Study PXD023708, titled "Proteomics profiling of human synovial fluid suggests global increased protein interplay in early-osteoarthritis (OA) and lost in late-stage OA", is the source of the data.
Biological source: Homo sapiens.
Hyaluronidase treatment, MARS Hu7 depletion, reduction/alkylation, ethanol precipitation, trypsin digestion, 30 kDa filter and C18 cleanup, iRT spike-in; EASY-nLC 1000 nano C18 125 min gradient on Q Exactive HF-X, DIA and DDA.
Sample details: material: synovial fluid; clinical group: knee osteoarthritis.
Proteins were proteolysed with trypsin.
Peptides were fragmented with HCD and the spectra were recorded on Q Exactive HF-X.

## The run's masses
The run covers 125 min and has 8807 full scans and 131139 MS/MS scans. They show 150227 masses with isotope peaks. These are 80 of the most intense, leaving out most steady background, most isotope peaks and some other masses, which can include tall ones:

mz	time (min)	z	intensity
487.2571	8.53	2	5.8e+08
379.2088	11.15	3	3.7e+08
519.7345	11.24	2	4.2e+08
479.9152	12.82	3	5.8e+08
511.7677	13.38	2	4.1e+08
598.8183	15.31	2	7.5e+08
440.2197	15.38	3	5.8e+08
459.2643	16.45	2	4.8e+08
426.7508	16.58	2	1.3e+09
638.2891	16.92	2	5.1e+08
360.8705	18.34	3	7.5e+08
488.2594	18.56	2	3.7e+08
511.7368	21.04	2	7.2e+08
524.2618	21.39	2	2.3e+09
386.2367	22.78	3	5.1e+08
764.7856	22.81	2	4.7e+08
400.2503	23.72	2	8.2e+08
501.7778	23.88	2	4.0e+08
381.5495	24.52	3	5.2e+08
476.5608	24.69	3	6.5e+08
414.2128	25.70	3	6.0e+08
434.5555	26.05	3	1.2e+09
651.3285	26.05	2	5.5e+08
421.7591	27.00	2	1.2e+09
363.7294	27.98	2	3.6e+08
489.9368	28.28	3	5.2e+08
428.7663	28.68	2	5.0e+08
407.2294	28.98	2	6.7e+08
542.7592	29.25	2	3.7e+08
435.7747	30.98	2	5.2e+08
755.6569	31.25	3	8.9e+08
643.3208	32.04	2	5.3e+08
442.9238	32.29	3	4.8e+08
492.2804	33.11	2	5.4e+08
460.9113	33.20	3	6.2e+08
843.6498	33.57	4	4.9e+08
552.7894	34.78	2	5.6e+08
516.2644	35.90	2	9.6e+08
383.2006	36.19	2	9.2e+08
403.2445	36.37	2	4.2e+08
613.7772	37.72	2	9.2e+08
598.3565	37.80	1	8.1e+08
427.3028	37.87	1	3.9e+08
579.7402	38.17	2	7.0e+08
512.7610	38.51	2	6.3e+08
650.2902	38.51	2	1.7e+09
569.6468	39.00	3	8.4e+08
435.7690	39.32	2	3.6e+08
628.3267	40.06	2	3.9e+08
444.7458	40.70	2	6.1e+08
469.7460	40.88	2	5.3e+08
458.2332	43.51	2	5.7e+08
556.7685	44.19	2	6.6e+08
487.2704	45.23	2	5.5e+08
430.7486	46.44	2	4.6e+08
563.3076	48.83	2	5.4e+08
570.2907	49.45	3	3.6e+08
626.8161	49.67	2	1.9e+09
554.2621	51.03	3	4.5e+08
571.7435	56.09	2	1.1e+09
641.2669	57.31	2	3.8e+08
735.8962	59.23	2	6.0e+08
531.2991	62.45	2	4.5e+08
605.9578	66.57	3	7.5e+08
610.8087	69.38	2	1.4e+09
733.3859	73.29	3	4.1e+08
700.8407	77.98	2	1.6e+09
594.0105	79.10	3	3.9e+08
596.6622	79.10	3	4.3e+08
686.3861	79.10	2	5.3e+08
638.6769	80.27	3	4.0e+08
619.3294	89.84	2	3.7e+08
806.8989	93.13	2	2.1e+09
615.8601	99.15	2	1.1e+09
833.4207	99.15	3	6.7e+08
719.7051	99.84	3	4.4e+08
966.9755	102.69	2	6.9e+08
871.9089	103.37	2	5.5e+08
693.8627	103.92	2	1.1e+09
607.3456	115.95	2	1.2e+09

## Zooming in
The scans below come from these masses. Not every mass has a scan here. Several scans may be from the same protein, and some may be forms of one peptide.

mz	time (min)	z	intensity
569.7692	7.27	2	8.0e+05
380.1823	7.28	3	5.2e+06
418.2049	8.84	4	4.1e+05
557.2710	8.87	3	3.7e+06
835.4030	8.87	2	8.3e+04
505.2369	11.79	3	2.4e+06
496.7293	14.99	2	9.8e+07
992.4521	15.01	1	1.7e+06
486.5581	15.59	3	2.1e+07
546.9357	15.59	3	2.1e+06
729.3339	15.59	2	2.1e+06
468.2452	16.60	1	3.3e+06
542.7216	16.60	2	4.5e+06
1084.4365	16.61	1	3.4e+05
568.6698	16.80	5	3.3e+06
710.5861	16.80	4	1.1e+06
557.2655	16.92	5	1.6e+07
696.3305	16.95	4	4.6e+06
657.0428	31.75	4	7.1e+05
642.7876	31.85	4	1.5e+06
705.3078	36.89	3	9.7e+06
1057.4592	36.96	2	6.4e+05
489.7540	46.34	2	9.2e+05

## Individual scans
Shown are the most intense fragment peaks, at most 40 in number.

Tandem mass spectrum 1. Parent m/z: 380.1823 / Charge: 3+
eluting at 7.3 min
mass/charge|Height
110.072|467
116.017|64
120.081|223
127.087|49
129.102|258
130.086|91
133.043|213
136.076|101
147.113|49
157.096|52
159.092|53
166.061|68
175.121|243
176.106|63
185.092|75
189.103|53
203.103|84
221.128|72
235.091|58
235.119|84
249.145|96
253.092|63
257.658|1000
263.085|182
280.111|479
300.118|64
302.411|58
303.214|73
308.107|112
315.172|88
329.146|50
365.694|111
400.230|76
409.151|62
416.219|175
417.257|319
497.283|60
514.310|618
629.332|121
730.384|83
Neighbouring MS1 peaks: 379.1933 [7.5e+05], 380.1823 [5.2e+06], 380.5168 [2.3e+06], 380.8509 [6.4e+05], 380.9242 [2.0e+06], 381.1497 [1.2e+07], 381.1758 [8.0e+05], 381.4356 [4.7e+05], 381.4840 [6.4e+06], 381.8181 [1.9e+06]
Ions assigned:
257.66	y4++
514.31	y4+
280.11	a2+
417.26	y3+
175.12	y1+
120.08	imm(F)
133.04	a1+
416.22	y7++
629.33	y5+
308.11	b2+
365.69	y6++
249.15	y4-NH3++
315.17	y5++
203.10	int(TT)
730.38	y6+
400.23	y3-NH3+
185.09	int(TT-H2O)
303.21	y2+
409.15	b3+
497.28	y4-NH3+
Possible sequences:
1) C[+57.0215]FTTDPNKR, probability 99%
From: Plasminogen (PLG, P00747)

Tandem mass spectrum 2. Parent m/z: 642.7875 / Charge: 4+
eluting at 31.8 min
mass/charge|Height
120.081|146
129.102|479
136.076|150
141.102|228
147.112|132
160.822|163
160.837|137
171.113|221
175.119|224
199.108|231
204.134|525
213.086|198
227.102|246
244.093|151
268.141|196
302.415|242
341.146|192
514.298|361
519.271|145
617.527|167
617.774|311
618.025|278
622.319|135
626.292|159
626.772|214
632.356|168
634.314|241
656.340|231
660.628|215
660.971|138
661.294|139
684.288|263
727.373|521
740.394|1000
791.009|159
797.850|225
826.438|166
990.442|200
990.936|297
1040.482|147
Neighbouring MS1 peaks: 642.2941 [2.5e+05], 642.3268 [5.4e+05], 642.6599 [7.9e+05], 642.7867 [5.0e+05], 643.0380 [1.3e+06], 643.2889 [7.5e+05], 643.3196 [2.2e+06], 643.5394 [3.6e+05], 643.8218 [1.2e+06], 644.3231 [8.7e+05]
Ions assigned:
204.13	y2+
129.10	y1-H2O+
617.77	y20++++ isotope
990.94	y16++ isotope
618.03	y20++++ 2nd isotope
684.29	y11++
199.11	b2+
797.85	y13++
171.11	a2+
660.63	y16+++
626.77	y10++
990.44	y16++
341.15	int(PEN)
617.53	y20++++
136.08	imm(Y)
120.08	imm(F)
147.11	y1+
Possible sequences:
1) TPENFPC[+57.0215]KNLDENYC[+57.0215]RNPDGK, probability 90%
From: Plasminogen (PLG, P00747)

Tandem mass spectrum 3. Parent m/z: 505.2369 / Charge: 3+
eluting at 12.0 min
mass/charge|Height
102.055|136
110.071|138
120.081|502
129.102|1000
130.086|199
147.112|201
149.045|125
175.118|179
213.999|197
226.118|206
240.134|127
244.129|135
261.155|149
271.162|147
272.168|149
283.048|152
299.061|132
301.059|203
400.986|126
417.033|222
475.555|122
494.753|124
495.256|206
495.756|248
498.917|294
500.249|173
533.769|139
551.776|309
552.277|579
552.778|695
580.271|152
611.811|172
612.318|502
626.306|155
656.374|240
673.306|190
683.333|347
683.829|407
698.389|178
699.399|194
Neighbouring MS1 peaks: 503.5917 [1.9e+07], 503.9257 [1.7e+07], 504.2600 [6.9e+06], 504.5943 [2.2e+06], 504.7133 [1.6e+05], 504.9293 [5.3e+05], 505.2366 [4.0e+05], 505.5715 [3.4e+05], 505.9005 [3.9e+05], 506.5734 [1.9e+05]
Ions assigned:
673.31	y10++
175.12	y1+
500.25	y8++
580.27	y9++
110.07	imm(H)
Possible sequences:
1) APWC[+57.0215]H[+57.0215]TTNSQVR, probability 35%
From: Plasminogen (PLG, P00747), if the peptide is right

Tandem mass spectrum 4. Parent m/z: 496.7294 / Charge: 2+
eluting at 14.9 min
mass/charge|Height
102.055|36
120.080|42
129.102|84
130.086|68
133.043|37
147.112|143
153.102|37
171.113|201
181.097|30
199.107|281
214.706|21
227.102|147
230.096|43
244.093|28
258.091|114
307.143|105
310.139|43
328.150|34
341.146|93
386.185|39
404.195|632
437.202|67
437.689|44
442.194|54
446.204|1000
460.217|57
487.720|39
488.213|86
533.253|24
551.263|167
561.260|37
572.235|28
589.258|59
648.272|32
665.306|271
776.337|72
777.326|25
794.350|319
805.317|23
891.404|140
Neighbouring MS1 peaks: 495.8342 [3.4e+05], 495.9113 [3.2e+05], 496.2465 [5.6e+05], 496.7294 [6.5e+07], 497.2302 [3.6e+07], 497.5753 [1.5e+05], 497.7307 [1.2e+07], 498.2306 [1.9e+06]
Ions assigned:
446.20	y7++
404.20	y3+
794.35	y6+
199.11	b2+
665.31	y5+
171.11	a2+
551.26	y4+
227.10	int(PE)
147.11	y1+
891.40	y7+
258.09	int(PC[+57.0215])
307.14	y2+
341.15	int(PEN)
488.21	precursor-NH3++
129.10	y1-H2O+
776.34	y6-H2O+
130.09	y1-NH3+
437.20	y7-H2O++
589.26	b5+
442.19	b4+
437.69	y7-NH3++
310.14	b3-H2O+
230.10	int(PC[+57.0215]-CO)
120.08	imm(F)
386.19	y3-H2O+
487.72	precursor-H2O++
133.04	imm(C(cam))
102.06	imm(E)
328.15	b3+
181.10	b2-H2O+
572.24	b5-NH3+
244.09	int(EN)
777.33	y6-NH3+
533.25	y4-H2O+
Possible sequences:
1) TPENFPC[+57.0215]K, probability 99%
From: Plasminogen (PLG, P00747)

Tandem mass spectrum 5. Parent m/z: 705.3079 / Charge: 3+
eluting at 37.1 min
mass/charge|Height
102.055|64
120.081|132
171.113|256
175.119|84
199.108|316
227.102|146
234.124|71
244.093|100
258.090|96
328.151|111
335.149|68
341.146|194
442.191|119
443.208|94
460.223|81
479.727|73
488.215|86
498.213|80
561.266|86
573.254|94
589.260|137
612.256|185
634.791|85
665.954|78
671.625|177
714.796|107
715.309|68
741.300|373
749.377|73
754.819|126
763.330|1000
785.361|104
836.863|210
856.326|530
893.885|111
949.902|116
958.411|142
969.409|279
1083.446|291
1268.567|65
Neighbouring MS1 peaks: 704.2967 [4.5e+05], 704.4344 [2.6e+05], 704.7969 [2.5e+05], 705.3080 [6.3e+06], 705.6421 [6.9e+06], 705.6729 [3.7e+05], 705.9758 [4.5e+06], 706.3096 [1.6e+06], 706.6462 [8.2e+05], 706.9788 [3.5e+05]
Relative to scan 4, the neutral mass is about 1121.46 Da heavier. Recurring here: scan 4's b2+, b3+, b4+ and b5+. Moved by the same mass: scan 4's y1+ to 1268.57 (y9+ here).
Ions assigned:
763.33	y11++
856.33	y6+
741.30	y5+
199.11	b2+
1083.45	y8+
969.41	y7+
171.11	a2+
836.86	y12++
341.15	int(PEN)
612.26	y4+
671.63	y15+++
227.10	int(PE)
958.41	y14++
589.26	b5+
120.08	imm(F)
754.82	y11-NH3++
442.19	b4+
949.90	y14-NH3++
893.89	y13++
328.15	b3+
714.80	y10++
785.36	int(PC[+57.0215]K[+57.0215]NLD)
244.09	int(EN)
258.09	int(PC[+57.0215])
573.25	b9++
443.21	int(PC[+57.0215]K[+57.0215])
561.27	a5+
488.22	int(PENF)
634.79	y9++
175.12	y1+
498.21	y3+
335.15	y2+
1268.57	y9+
102.06	imm(E)
Possible sequences:
1) TPENFPC[+57.0215]K[+57.0215]NLDENYC[+57.0215]R, probability 90%
From: Plasminogen (PLG, P00747)

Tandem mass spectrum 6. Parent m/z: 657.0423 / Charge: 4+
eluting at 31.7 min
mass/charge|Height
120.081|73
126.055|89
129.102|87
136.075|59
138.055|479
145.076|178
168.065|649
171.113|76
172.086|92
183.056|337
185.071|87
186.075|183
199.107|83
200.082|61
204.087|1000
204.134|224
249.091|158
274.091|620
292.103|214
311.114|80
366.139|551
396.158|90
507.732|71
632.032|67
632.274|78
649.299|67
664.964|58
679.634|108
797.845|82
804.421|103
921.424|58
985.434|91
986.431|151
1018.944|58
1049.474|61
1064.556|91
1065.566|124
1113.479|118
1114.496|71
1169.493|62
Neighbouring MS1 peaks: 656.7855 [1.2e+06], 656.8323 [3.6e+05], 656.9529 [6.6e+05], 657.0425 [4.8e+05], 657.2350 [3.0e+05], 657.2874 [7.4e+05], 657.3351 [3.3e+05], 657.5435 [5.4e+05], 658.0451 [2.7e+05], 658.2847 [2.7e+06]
Ions assigned:
204.13	y2+
679.63	y16+++
129.10	y1-H2O+
199.11	b2+
797.85	y13++
171.11	a2+
120.08	imm(F)
136.08	imm(Y)
1018.94	y16++
Possible sequences:
1) TPENFPC[+57.0215]K[+57.0215]NLDENYC[+57.0215]RNPDGK, probability 35%
From: Plasminogen (PLG, P00747), if the peptide is right

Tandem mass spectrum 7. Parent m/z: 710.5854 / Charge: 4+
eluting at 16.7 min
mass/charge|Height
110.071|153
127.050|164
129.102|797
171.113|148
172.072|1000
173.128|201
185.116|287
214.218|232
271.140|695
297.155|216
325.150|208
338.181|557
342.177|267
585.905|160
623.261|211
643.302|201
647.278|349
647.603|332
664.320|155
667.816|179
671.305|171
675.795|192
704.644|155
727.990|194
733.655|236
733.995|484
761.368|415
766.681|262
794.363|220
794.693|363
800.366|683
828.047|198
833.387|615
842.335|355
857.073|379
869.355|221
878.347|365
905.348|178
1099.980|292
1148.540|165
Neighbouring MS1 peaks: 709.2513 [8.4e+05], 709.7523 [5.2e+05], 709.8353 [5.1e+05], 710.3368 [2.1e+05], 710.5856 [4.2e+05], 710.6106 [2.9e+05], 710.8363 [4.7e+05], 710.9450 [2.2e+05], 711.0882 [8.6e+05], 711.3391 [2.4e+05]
Ions assigned:
172.07	b2+
271.14	b3+
800.37	y13++
833.39	y21+++
734.00	y18+++ isotope
761.37	y6+
857.07	y22+++
1099.98	y18++
342.18	b4+
766.68	y19+++
733.66	y18+++
325.15	b4-NH3+
667.82	y11++
1148.54	y10+
704.64	y17+++
664.32	y5+
110.07	imm(H)
171.11	int(VA)
Possible sequences:
1) GNVAVTVSGH[+57.0215]TC[+57.0215]QHWSAQTPHTHNR, probability 25%
2) GNVAVTVSGHTC[+57.0215]QH[+57.0215]WSAQTPHTHNR, probability 15%
From: Plasminogen (PLG, P00747), if the peptide is right

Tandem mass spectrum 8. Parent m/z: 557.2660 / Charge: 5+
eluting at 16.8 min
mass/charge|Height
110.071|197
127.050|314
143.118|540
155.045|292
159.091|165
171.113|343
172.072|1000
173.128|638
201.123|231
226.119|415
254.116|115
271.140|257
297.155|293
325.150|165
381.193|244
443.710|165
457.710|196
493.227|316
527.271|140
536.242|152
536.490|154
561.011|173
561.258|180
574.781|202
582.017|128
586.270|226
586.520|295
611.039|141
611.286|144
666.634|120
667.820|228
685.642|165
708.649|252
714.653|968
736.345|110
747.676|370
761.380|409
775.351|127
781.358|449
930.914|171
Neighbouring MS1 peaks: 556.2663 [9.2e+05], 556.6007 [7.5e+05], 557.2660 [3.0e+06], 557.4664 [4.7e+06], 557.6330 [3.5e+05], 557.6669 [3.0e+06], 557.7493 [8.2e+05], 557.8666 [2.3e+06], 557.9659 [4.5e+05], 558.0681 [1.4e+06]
Ions assigned:
172.07	b2+
714.65	y18+++
173.13	int(VT-CO)
143.12	int(VA-CO)
781.36	y20+++
761.38	y6+
747.68	y19+++
171.11	int(VA)
155.05	b2-NH3+
271.14	b3+
381.19	y6++
201.12	int(VT)
667.82	y11++
574.78	y10++
110.07	imm(H)
930.91	y15++
325.15	b4-NH3+
159.09	imm(W)
685.64	y17+++
527.27	y4+
666.63	y16+++
254.12	b3-NH3+
736.35	y12++
Possible sequences:
1) GNVAVTVSGHTC[+57.0215]QHWSAQTPHTHNR, probability 99%
From: Plasminogen (PLG, P00747)

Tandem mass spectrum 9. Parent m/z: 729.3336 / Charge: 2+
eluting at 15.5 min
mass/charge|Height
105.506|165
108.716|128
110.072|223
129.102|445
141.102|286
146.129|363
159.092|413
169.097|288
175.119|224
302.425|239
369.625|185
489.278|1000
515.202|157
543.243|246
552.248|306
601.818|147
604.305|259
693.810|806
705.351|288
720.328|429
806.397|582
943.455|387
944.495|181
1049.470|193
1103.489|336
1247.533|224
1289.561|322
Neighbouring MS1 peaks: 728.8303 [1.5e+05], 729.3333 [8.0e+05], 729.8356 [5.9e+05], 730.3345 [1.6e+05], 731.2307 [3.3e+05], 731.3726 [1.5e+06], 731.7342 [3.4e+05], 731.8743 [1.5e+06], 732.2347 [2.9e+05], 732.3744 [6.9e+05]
Ions assigned:
489.28	y4+
693.81	y11++
806.40	y7+
720.33	precursor-H2O++
159.09	imm(W)
943.46	y8+
1103.49	y9+
1289.56	y10+
552.25	y9++
705.35	y6+
169.10	b2+
141.10	a2+
604.31	y5+
543.24	y9-H2O++
175.12	y1+
110.07	imm(H)
515.20	b4+
Possible sequences:
1) APWC[+57.0215]HTTN[+0.9840]SQVR, probability 98%
From: Plasminogen (PLG, P00747)

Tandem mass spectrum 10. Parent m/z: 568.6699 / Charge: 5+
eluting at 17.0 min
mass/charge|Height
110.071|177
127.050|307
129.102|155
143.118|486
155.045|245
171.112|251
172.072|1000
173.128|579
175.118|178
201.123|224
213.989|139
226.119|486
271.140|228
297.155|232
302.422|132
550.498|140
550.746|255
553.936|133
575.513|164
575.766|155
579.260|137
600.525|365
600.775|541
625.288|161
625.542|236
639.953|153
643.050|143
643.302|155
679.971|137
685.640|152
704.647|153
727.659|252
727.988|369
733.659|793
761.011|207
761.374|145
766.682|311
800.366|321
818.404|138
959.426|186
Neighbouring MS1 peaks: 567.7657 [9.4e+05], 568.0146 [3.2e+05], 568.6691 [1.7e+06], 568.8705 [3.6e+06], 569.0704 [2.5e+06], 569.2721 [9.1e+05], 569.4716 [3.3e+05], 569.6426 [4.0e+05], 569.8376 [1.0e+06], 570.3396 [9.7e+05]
Ions assigned:
172.07	b2+
733.66	y18+++
800.37	y20+++
766.68	y19+++
155.05	b2-NH3+
271.14	b3+
959.43	y15++
175.12	y1+
110.07	imm(H)
639.95	y15+++
704.65	y17+++
685.64	y16+++
818.40	y6+
Possible sequences:
1) GNVAVTVSGHTC[+57.0215]QHWSAQTPH[+57.0215]THNR, probability 10%
2) GNVAVTVSGHTC[+57.0215]QHWSAQTPHTH[+57.0215]NR, probability 10%
3) GNVAVTVSGHTC[+57.0215]QH[+57.0215]WSAQTPHTHNR, probability 10%
From: Plasminogen (PLG, P00747), if the peptide is right

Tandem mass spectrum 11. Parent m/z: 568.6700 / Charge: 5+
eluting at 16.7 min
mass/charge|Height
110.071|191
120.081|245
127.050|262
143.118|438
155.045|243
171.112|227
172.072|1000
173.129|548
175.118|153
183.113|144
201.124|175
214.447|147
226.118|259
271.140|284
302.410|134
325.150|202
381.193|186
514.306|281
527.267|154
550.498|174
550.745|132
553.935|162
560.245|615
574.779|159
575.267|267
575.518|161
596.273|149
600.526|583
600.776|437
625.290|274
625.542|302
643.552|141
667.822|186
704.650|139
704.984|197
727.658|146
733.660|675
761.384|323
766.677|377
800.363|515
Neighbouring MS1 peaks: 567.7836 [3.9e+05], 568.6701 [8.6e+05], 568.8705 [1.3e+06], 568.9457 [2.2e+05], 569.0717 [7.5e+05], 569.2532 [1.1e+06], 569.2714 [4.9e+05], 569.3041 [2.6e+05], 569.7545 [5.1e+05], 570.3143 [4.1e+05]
Ions assigned:
172.07	b2+
733.66	y18+++
173.13	int(VT-CO)
800.36	y20+++
143.12	int(VA-CO)
766.68	y19+++
761.38	y6+
271.14	b3+
155.05	b2-NH3+
171.11	int(VA)
325.15	b4-NH3+
704.98	y17+++ isotope
110.07	imm(H)
381.19	y6++
667.82	y11++
201.12	int(VT)
574.78	y10++
527.27	y4+
175.12	y1+
183.11	int(VT-H2O)
704.65	y17+++
Possible sequences:
1) GNVAVTVSGHTC[+57.0215]QH[+57.0215]WSAQTPHTHNR, probability 20%
2) GNVAVTVSGH[+57.0215]TC[+57.0215]QHWSAQTPHTHNR, probability 20%
From: Plasminogen (PLG, P00747), if the peptide is right

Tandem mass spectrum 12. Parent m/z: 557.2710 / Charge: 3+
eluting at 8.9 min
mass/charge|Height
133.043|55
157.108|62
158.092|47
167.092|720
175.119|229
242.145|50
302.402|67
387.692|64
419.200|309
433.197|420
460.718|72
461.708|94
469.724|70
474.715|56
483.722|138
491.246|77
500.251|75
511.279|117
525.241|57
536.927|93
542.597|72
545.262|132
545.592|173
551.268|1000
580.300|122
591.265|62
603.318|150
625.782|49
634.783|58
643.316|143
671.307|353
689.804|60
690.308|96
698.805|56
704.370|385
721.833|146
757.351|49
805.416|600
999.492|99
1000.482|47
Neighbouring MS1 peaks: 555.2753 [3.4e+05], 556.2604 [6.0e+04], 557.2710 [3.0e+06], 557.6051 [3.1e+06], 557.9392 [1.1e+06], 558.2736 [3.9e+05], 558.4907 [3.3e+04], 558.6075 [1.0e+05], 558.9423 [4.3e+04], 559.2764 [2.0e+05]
Ions assigned:
551.27	precursor-H2O+++
805.42	y7+
433.20	b6++
704.37	y6+
671.31	b5+
175.12	y1+
603.32	y5+
721.83	y11++
643.32	a5+
483.72	b7++
511.28	b4+
999.49	y8+
690.31	b11-H2O++ isotope
491.25	y8-H2O++
500.25	y8++
591.27	b9++
157.11	y1-H2O+
689.80	b11-H2O++
634.78	b10++
525.24	b8-H2O++
474.72	b7-H2O++
698.81	b11++
133.04	imm(C(cam))
625.78	b10-H2O++
757.35	y12++
158.09	y1-NH3+
Possible sequences:
1) RAPWC[+57.0215]H[+57.0215]TTNSQVR, probability 90%
From: Plasminogen (PLG, P00747)

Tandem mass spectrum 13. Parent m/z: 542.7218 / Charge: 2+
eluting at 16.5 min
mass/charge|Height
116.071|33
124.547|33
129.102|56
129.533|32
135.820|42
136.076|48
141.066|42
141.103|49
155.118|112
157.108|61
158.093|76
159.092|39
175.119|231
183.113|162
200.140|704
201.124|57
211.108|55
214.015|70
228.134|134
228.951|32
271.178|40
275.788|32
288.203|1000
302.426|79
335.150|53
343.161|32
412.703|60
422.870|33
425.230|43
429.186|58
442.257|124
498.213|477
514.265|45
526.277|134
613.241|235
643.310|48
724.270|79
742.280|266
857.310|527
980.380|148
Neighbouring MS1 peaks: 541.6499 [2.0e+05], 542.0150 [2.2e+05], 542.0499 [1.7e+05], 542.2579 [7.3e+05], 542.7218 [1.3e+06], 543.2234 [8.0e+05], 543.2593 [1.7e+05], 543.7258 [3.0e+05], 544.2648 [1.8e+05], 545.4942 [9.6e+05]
Relative to scan 5, this peptide measures about 1029.47 Da lighter. Shared peaks include scan 5's y1+, y2+ and y3+.
Ions assigned:
200.14	a2+
857.31	y6+
498.21	y3+
742.28	y5+
613.24	y4+
175.12	y1+
228.13	b2+
724.27	y5-H2O+
158.09	y1-NH3+
157.11	y1-H2O+
211.11	b2-NH3+
335.15	y2+
136.08	imm(Y)
343.16	b3+
Possible sequences:
1) NLDEN[+0.9840]YC[+57.0215]R, probability 99%
From: Plasminogen (PLG, P00747)

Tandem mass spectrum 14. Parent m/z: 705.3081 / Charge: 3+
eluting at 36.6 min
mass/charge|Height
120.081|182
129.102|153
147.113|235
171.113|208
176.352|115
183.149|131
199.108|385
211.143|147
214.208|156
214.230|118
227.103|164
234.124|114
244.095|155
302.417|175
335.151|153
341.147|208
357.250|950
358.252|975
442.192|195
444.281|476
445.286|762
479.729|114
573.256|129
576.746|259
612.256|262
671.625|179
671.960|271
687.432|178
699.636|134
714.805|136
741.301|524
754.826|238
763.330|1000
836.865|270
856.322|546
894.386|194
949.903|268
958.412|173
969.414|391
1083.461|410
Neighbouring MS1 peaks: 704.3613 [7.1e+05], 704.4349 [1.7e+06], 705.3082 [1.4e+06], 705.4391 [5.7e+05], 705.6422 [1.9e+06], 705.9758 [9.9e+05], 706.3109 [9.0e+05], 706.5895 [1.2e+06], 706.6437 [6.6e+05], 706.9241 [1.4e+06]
The same precursor as scan 5. Shared peaks include that scan's y6+, y7+, y8+, y10++, y11++, y12++, y14++ and y15+++.
Ions assigned:
763.33	y11++
856.32	y6+
741.30	y5+
1083.46	y8+
969.41	y7+
199.11	b2+
671.96	y15+++ isotope
836.87	y12++
949.90	y14-NH3++
612.26	y4+
754.83	y11-NH3++
171.11	a2+
341.15	int(PEN)
442.19	b4+
120.08	imm(F)
671.63	y15+++
958.41	y14++
227.10	int(PE)
244.10	int(EN)
335.15	y2+
714.81	y10++
699.64	precursor-NH3+++
573.26	b9++
Possible sequences:
1) TPENFPC[+57.0215]K[+57.0215]NLDENYC[+57.0215]R, probability 90%
From: Plasminogen (PLG, P00747)

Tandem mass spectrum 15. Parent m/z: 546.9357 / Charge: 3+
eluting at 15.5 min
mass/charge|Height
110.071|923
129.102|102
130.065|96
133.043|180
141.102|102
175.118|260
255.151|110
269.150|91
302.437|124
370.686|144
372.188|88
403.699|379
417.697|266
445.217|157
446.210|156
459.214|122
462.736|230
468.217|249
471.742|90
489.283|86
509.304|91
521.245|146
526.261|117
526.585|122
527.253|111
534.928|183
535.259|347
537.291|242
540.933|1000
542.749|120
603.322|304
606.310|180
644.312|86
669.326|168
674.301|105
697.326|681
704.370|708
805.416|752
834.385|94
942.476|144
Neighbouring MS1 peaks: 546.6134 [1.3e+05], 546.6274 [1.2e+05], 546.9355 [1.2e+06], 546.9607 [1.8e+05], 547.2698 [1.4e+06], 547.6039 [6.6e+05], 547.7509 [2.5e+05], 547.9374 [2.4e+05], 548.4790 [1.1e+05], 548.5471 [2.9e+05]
Compared with scan 12, the neutral mass is about 31.01 Da lighter. Shared peaks include scan 12's y1+, y5+, y6+ and y7+. Shifted by that mass, divided by the ion's charge: scan 12's b6++ to 417.70, b7++ to 468.22.
Ions assigned:
540.93	precursor-H2O+++
110.07	imm(H)
805.42	y7+
704.37	y6+
697.33	b5+
603.32	y5+
417.70	b6++
175.12	y1+
468.22	b7++
537.29	b4+
462.74	y8-H2O++
133.04	imm(C(cam))
669.33	a5+
942.48	y8+
459.21	b7-H2O++
542.75	y9-H2O++
674.30	b11-H2O++
834.39	b6+
269.15	b4++
471.74	y8++
489.28	y4+
Possible sequences:
1) [+26.0157]-RAPWC[+57.0215]HTTNSQVR, probability 85%
From: Plasminogen (PLG, P00747)

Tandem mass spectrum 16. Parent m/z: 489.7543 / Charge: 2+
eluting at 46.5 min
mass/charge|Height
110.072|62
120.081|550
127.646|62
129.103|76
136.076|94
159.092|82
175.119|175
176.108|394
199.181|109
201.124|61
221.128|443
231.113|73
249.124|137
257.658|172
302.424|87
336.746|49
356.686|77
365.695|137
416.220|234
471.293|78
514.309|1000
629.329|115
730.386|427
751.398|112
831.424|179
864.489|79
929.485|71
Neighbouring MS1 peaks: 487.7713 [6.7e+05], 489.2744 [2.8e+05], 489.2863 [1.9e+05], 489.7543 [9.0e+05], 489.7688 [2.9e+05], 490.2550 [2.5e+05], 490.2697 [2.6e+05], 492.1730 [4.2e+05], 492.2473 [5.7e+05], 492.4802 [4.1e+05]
Relative to scan 1, this peptide measures about 160.03 Da lighter. Recurring here: scan 1's y1+, y4+, y4++, y5+, y6+, y6++ and y7++. Moved by the same mass: that scan's b3+ to 249.12 (b2+ here).
Ions assigned:
514.31	y4+
120.08	imm(F)
221.13	a2+
730.39	y6+
416.22	y7++
831.42	y7+
175.12	y1+
257.66	y4++
249.12	b2+
365.70	y6++
629.33	y5+
356.69	y6-H2O++
231.11	b2-H2O+
Possible sequences:
1) FTTDPNKR, probability 99%
From: Plasminogen (PLG, P00747)

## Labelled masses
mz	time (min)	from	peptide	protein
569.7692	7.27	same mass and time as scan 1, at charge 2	C[+57.0215]FTTDPNKR	PLG
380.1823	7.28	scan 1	C[+57.0215]FTTDPNKR	PLG
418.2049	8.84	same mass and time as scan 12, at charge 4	RAPWC[+57.0215]H[+57.0215]TTNSQVR	PLG
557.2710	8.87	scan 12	RAPWC[+57.0215]H[+57.0215]TTNSQVR	PLG
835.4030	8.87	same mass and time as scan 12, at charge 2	RAPWC[+57.0215]H[+57.0215]TTNSQVR	PLG
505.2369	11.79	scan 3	APWC[+57.0215]H[+57.0215]TTNSQVR (only a guess)	PLG, if the peptide is right
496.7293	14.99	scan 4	TPENFPC[+57.0215]K	PLG
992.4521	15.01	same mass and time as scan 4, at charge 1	TPENFPC[+57.0215]K	PLG
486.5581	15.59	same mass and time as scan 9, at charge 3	APWC[+57.0215]HTTN[+0.9840]SQVR	PLG
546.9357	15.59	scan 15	[+26.0157]-RAPWC[+57.0215]HTTNSQVR	PLG
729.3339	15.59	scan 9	APWC[+57.0215]HTTN[+0.9840]SQVR	PLG
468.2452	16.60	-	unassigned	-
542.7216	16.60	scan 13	NLDEN[+0.9840]YC[+57.0215]R	PLG
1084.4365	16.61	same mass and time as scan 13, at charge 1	NLDEN[+0.9840]YC[+57.0215]R	PLG
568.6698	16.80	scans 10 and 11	GNVAVTVSGHTC[+57.0215]QH[+57.0215]WSAQTPHTHNR (only a guess)	PLG, if the peptide is right
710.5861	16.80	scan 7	GNVAVTVSGH[+57.0215]TC[+57.0215]QHWSAQTPHTHNR (only a guess)	PLG, if the peptide is right
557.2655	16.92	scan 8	GNVAVTVSGHTC[+57.0215]QHWSAQTPHTHNR	PLG
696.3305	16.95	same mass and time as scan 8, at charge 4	GNVAVTVSGHTC[+57.0215]QHWSAQTPHTHNR	PLG
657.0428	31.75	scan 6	TPENFPC[+57.0215]K[+57.0215]NLDENYC[+57.0215]RNPDGK (only a guess)	PLG, if the peptide is right
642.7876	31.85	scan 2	TPENFPC[+57.0215]KNLDENYC[+57.0215]RNPDGK	PLG
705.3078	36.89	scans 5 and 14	TPENFPC[+57.0215]K[+57.0215]NLDENYC[+57.0215]R	PLG
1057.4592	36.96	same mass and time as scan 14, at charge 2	TPENFPC[+57.0215]K[+57.0215]NLDENYC[+57.0215]R	PLG
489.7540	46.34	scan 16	FTTDPNKR	PLG

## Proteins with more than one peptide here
- Scans 1, 2, 4, 5, 8, 9, 12, 13, 14, 15 and 16: 9 peptides of Plasminogen (PLG, P00747). These scans cover residues 245-253 and 285-343 of its 810 residues. Scans 3, 6, 7, 10 and 11 may belong here too.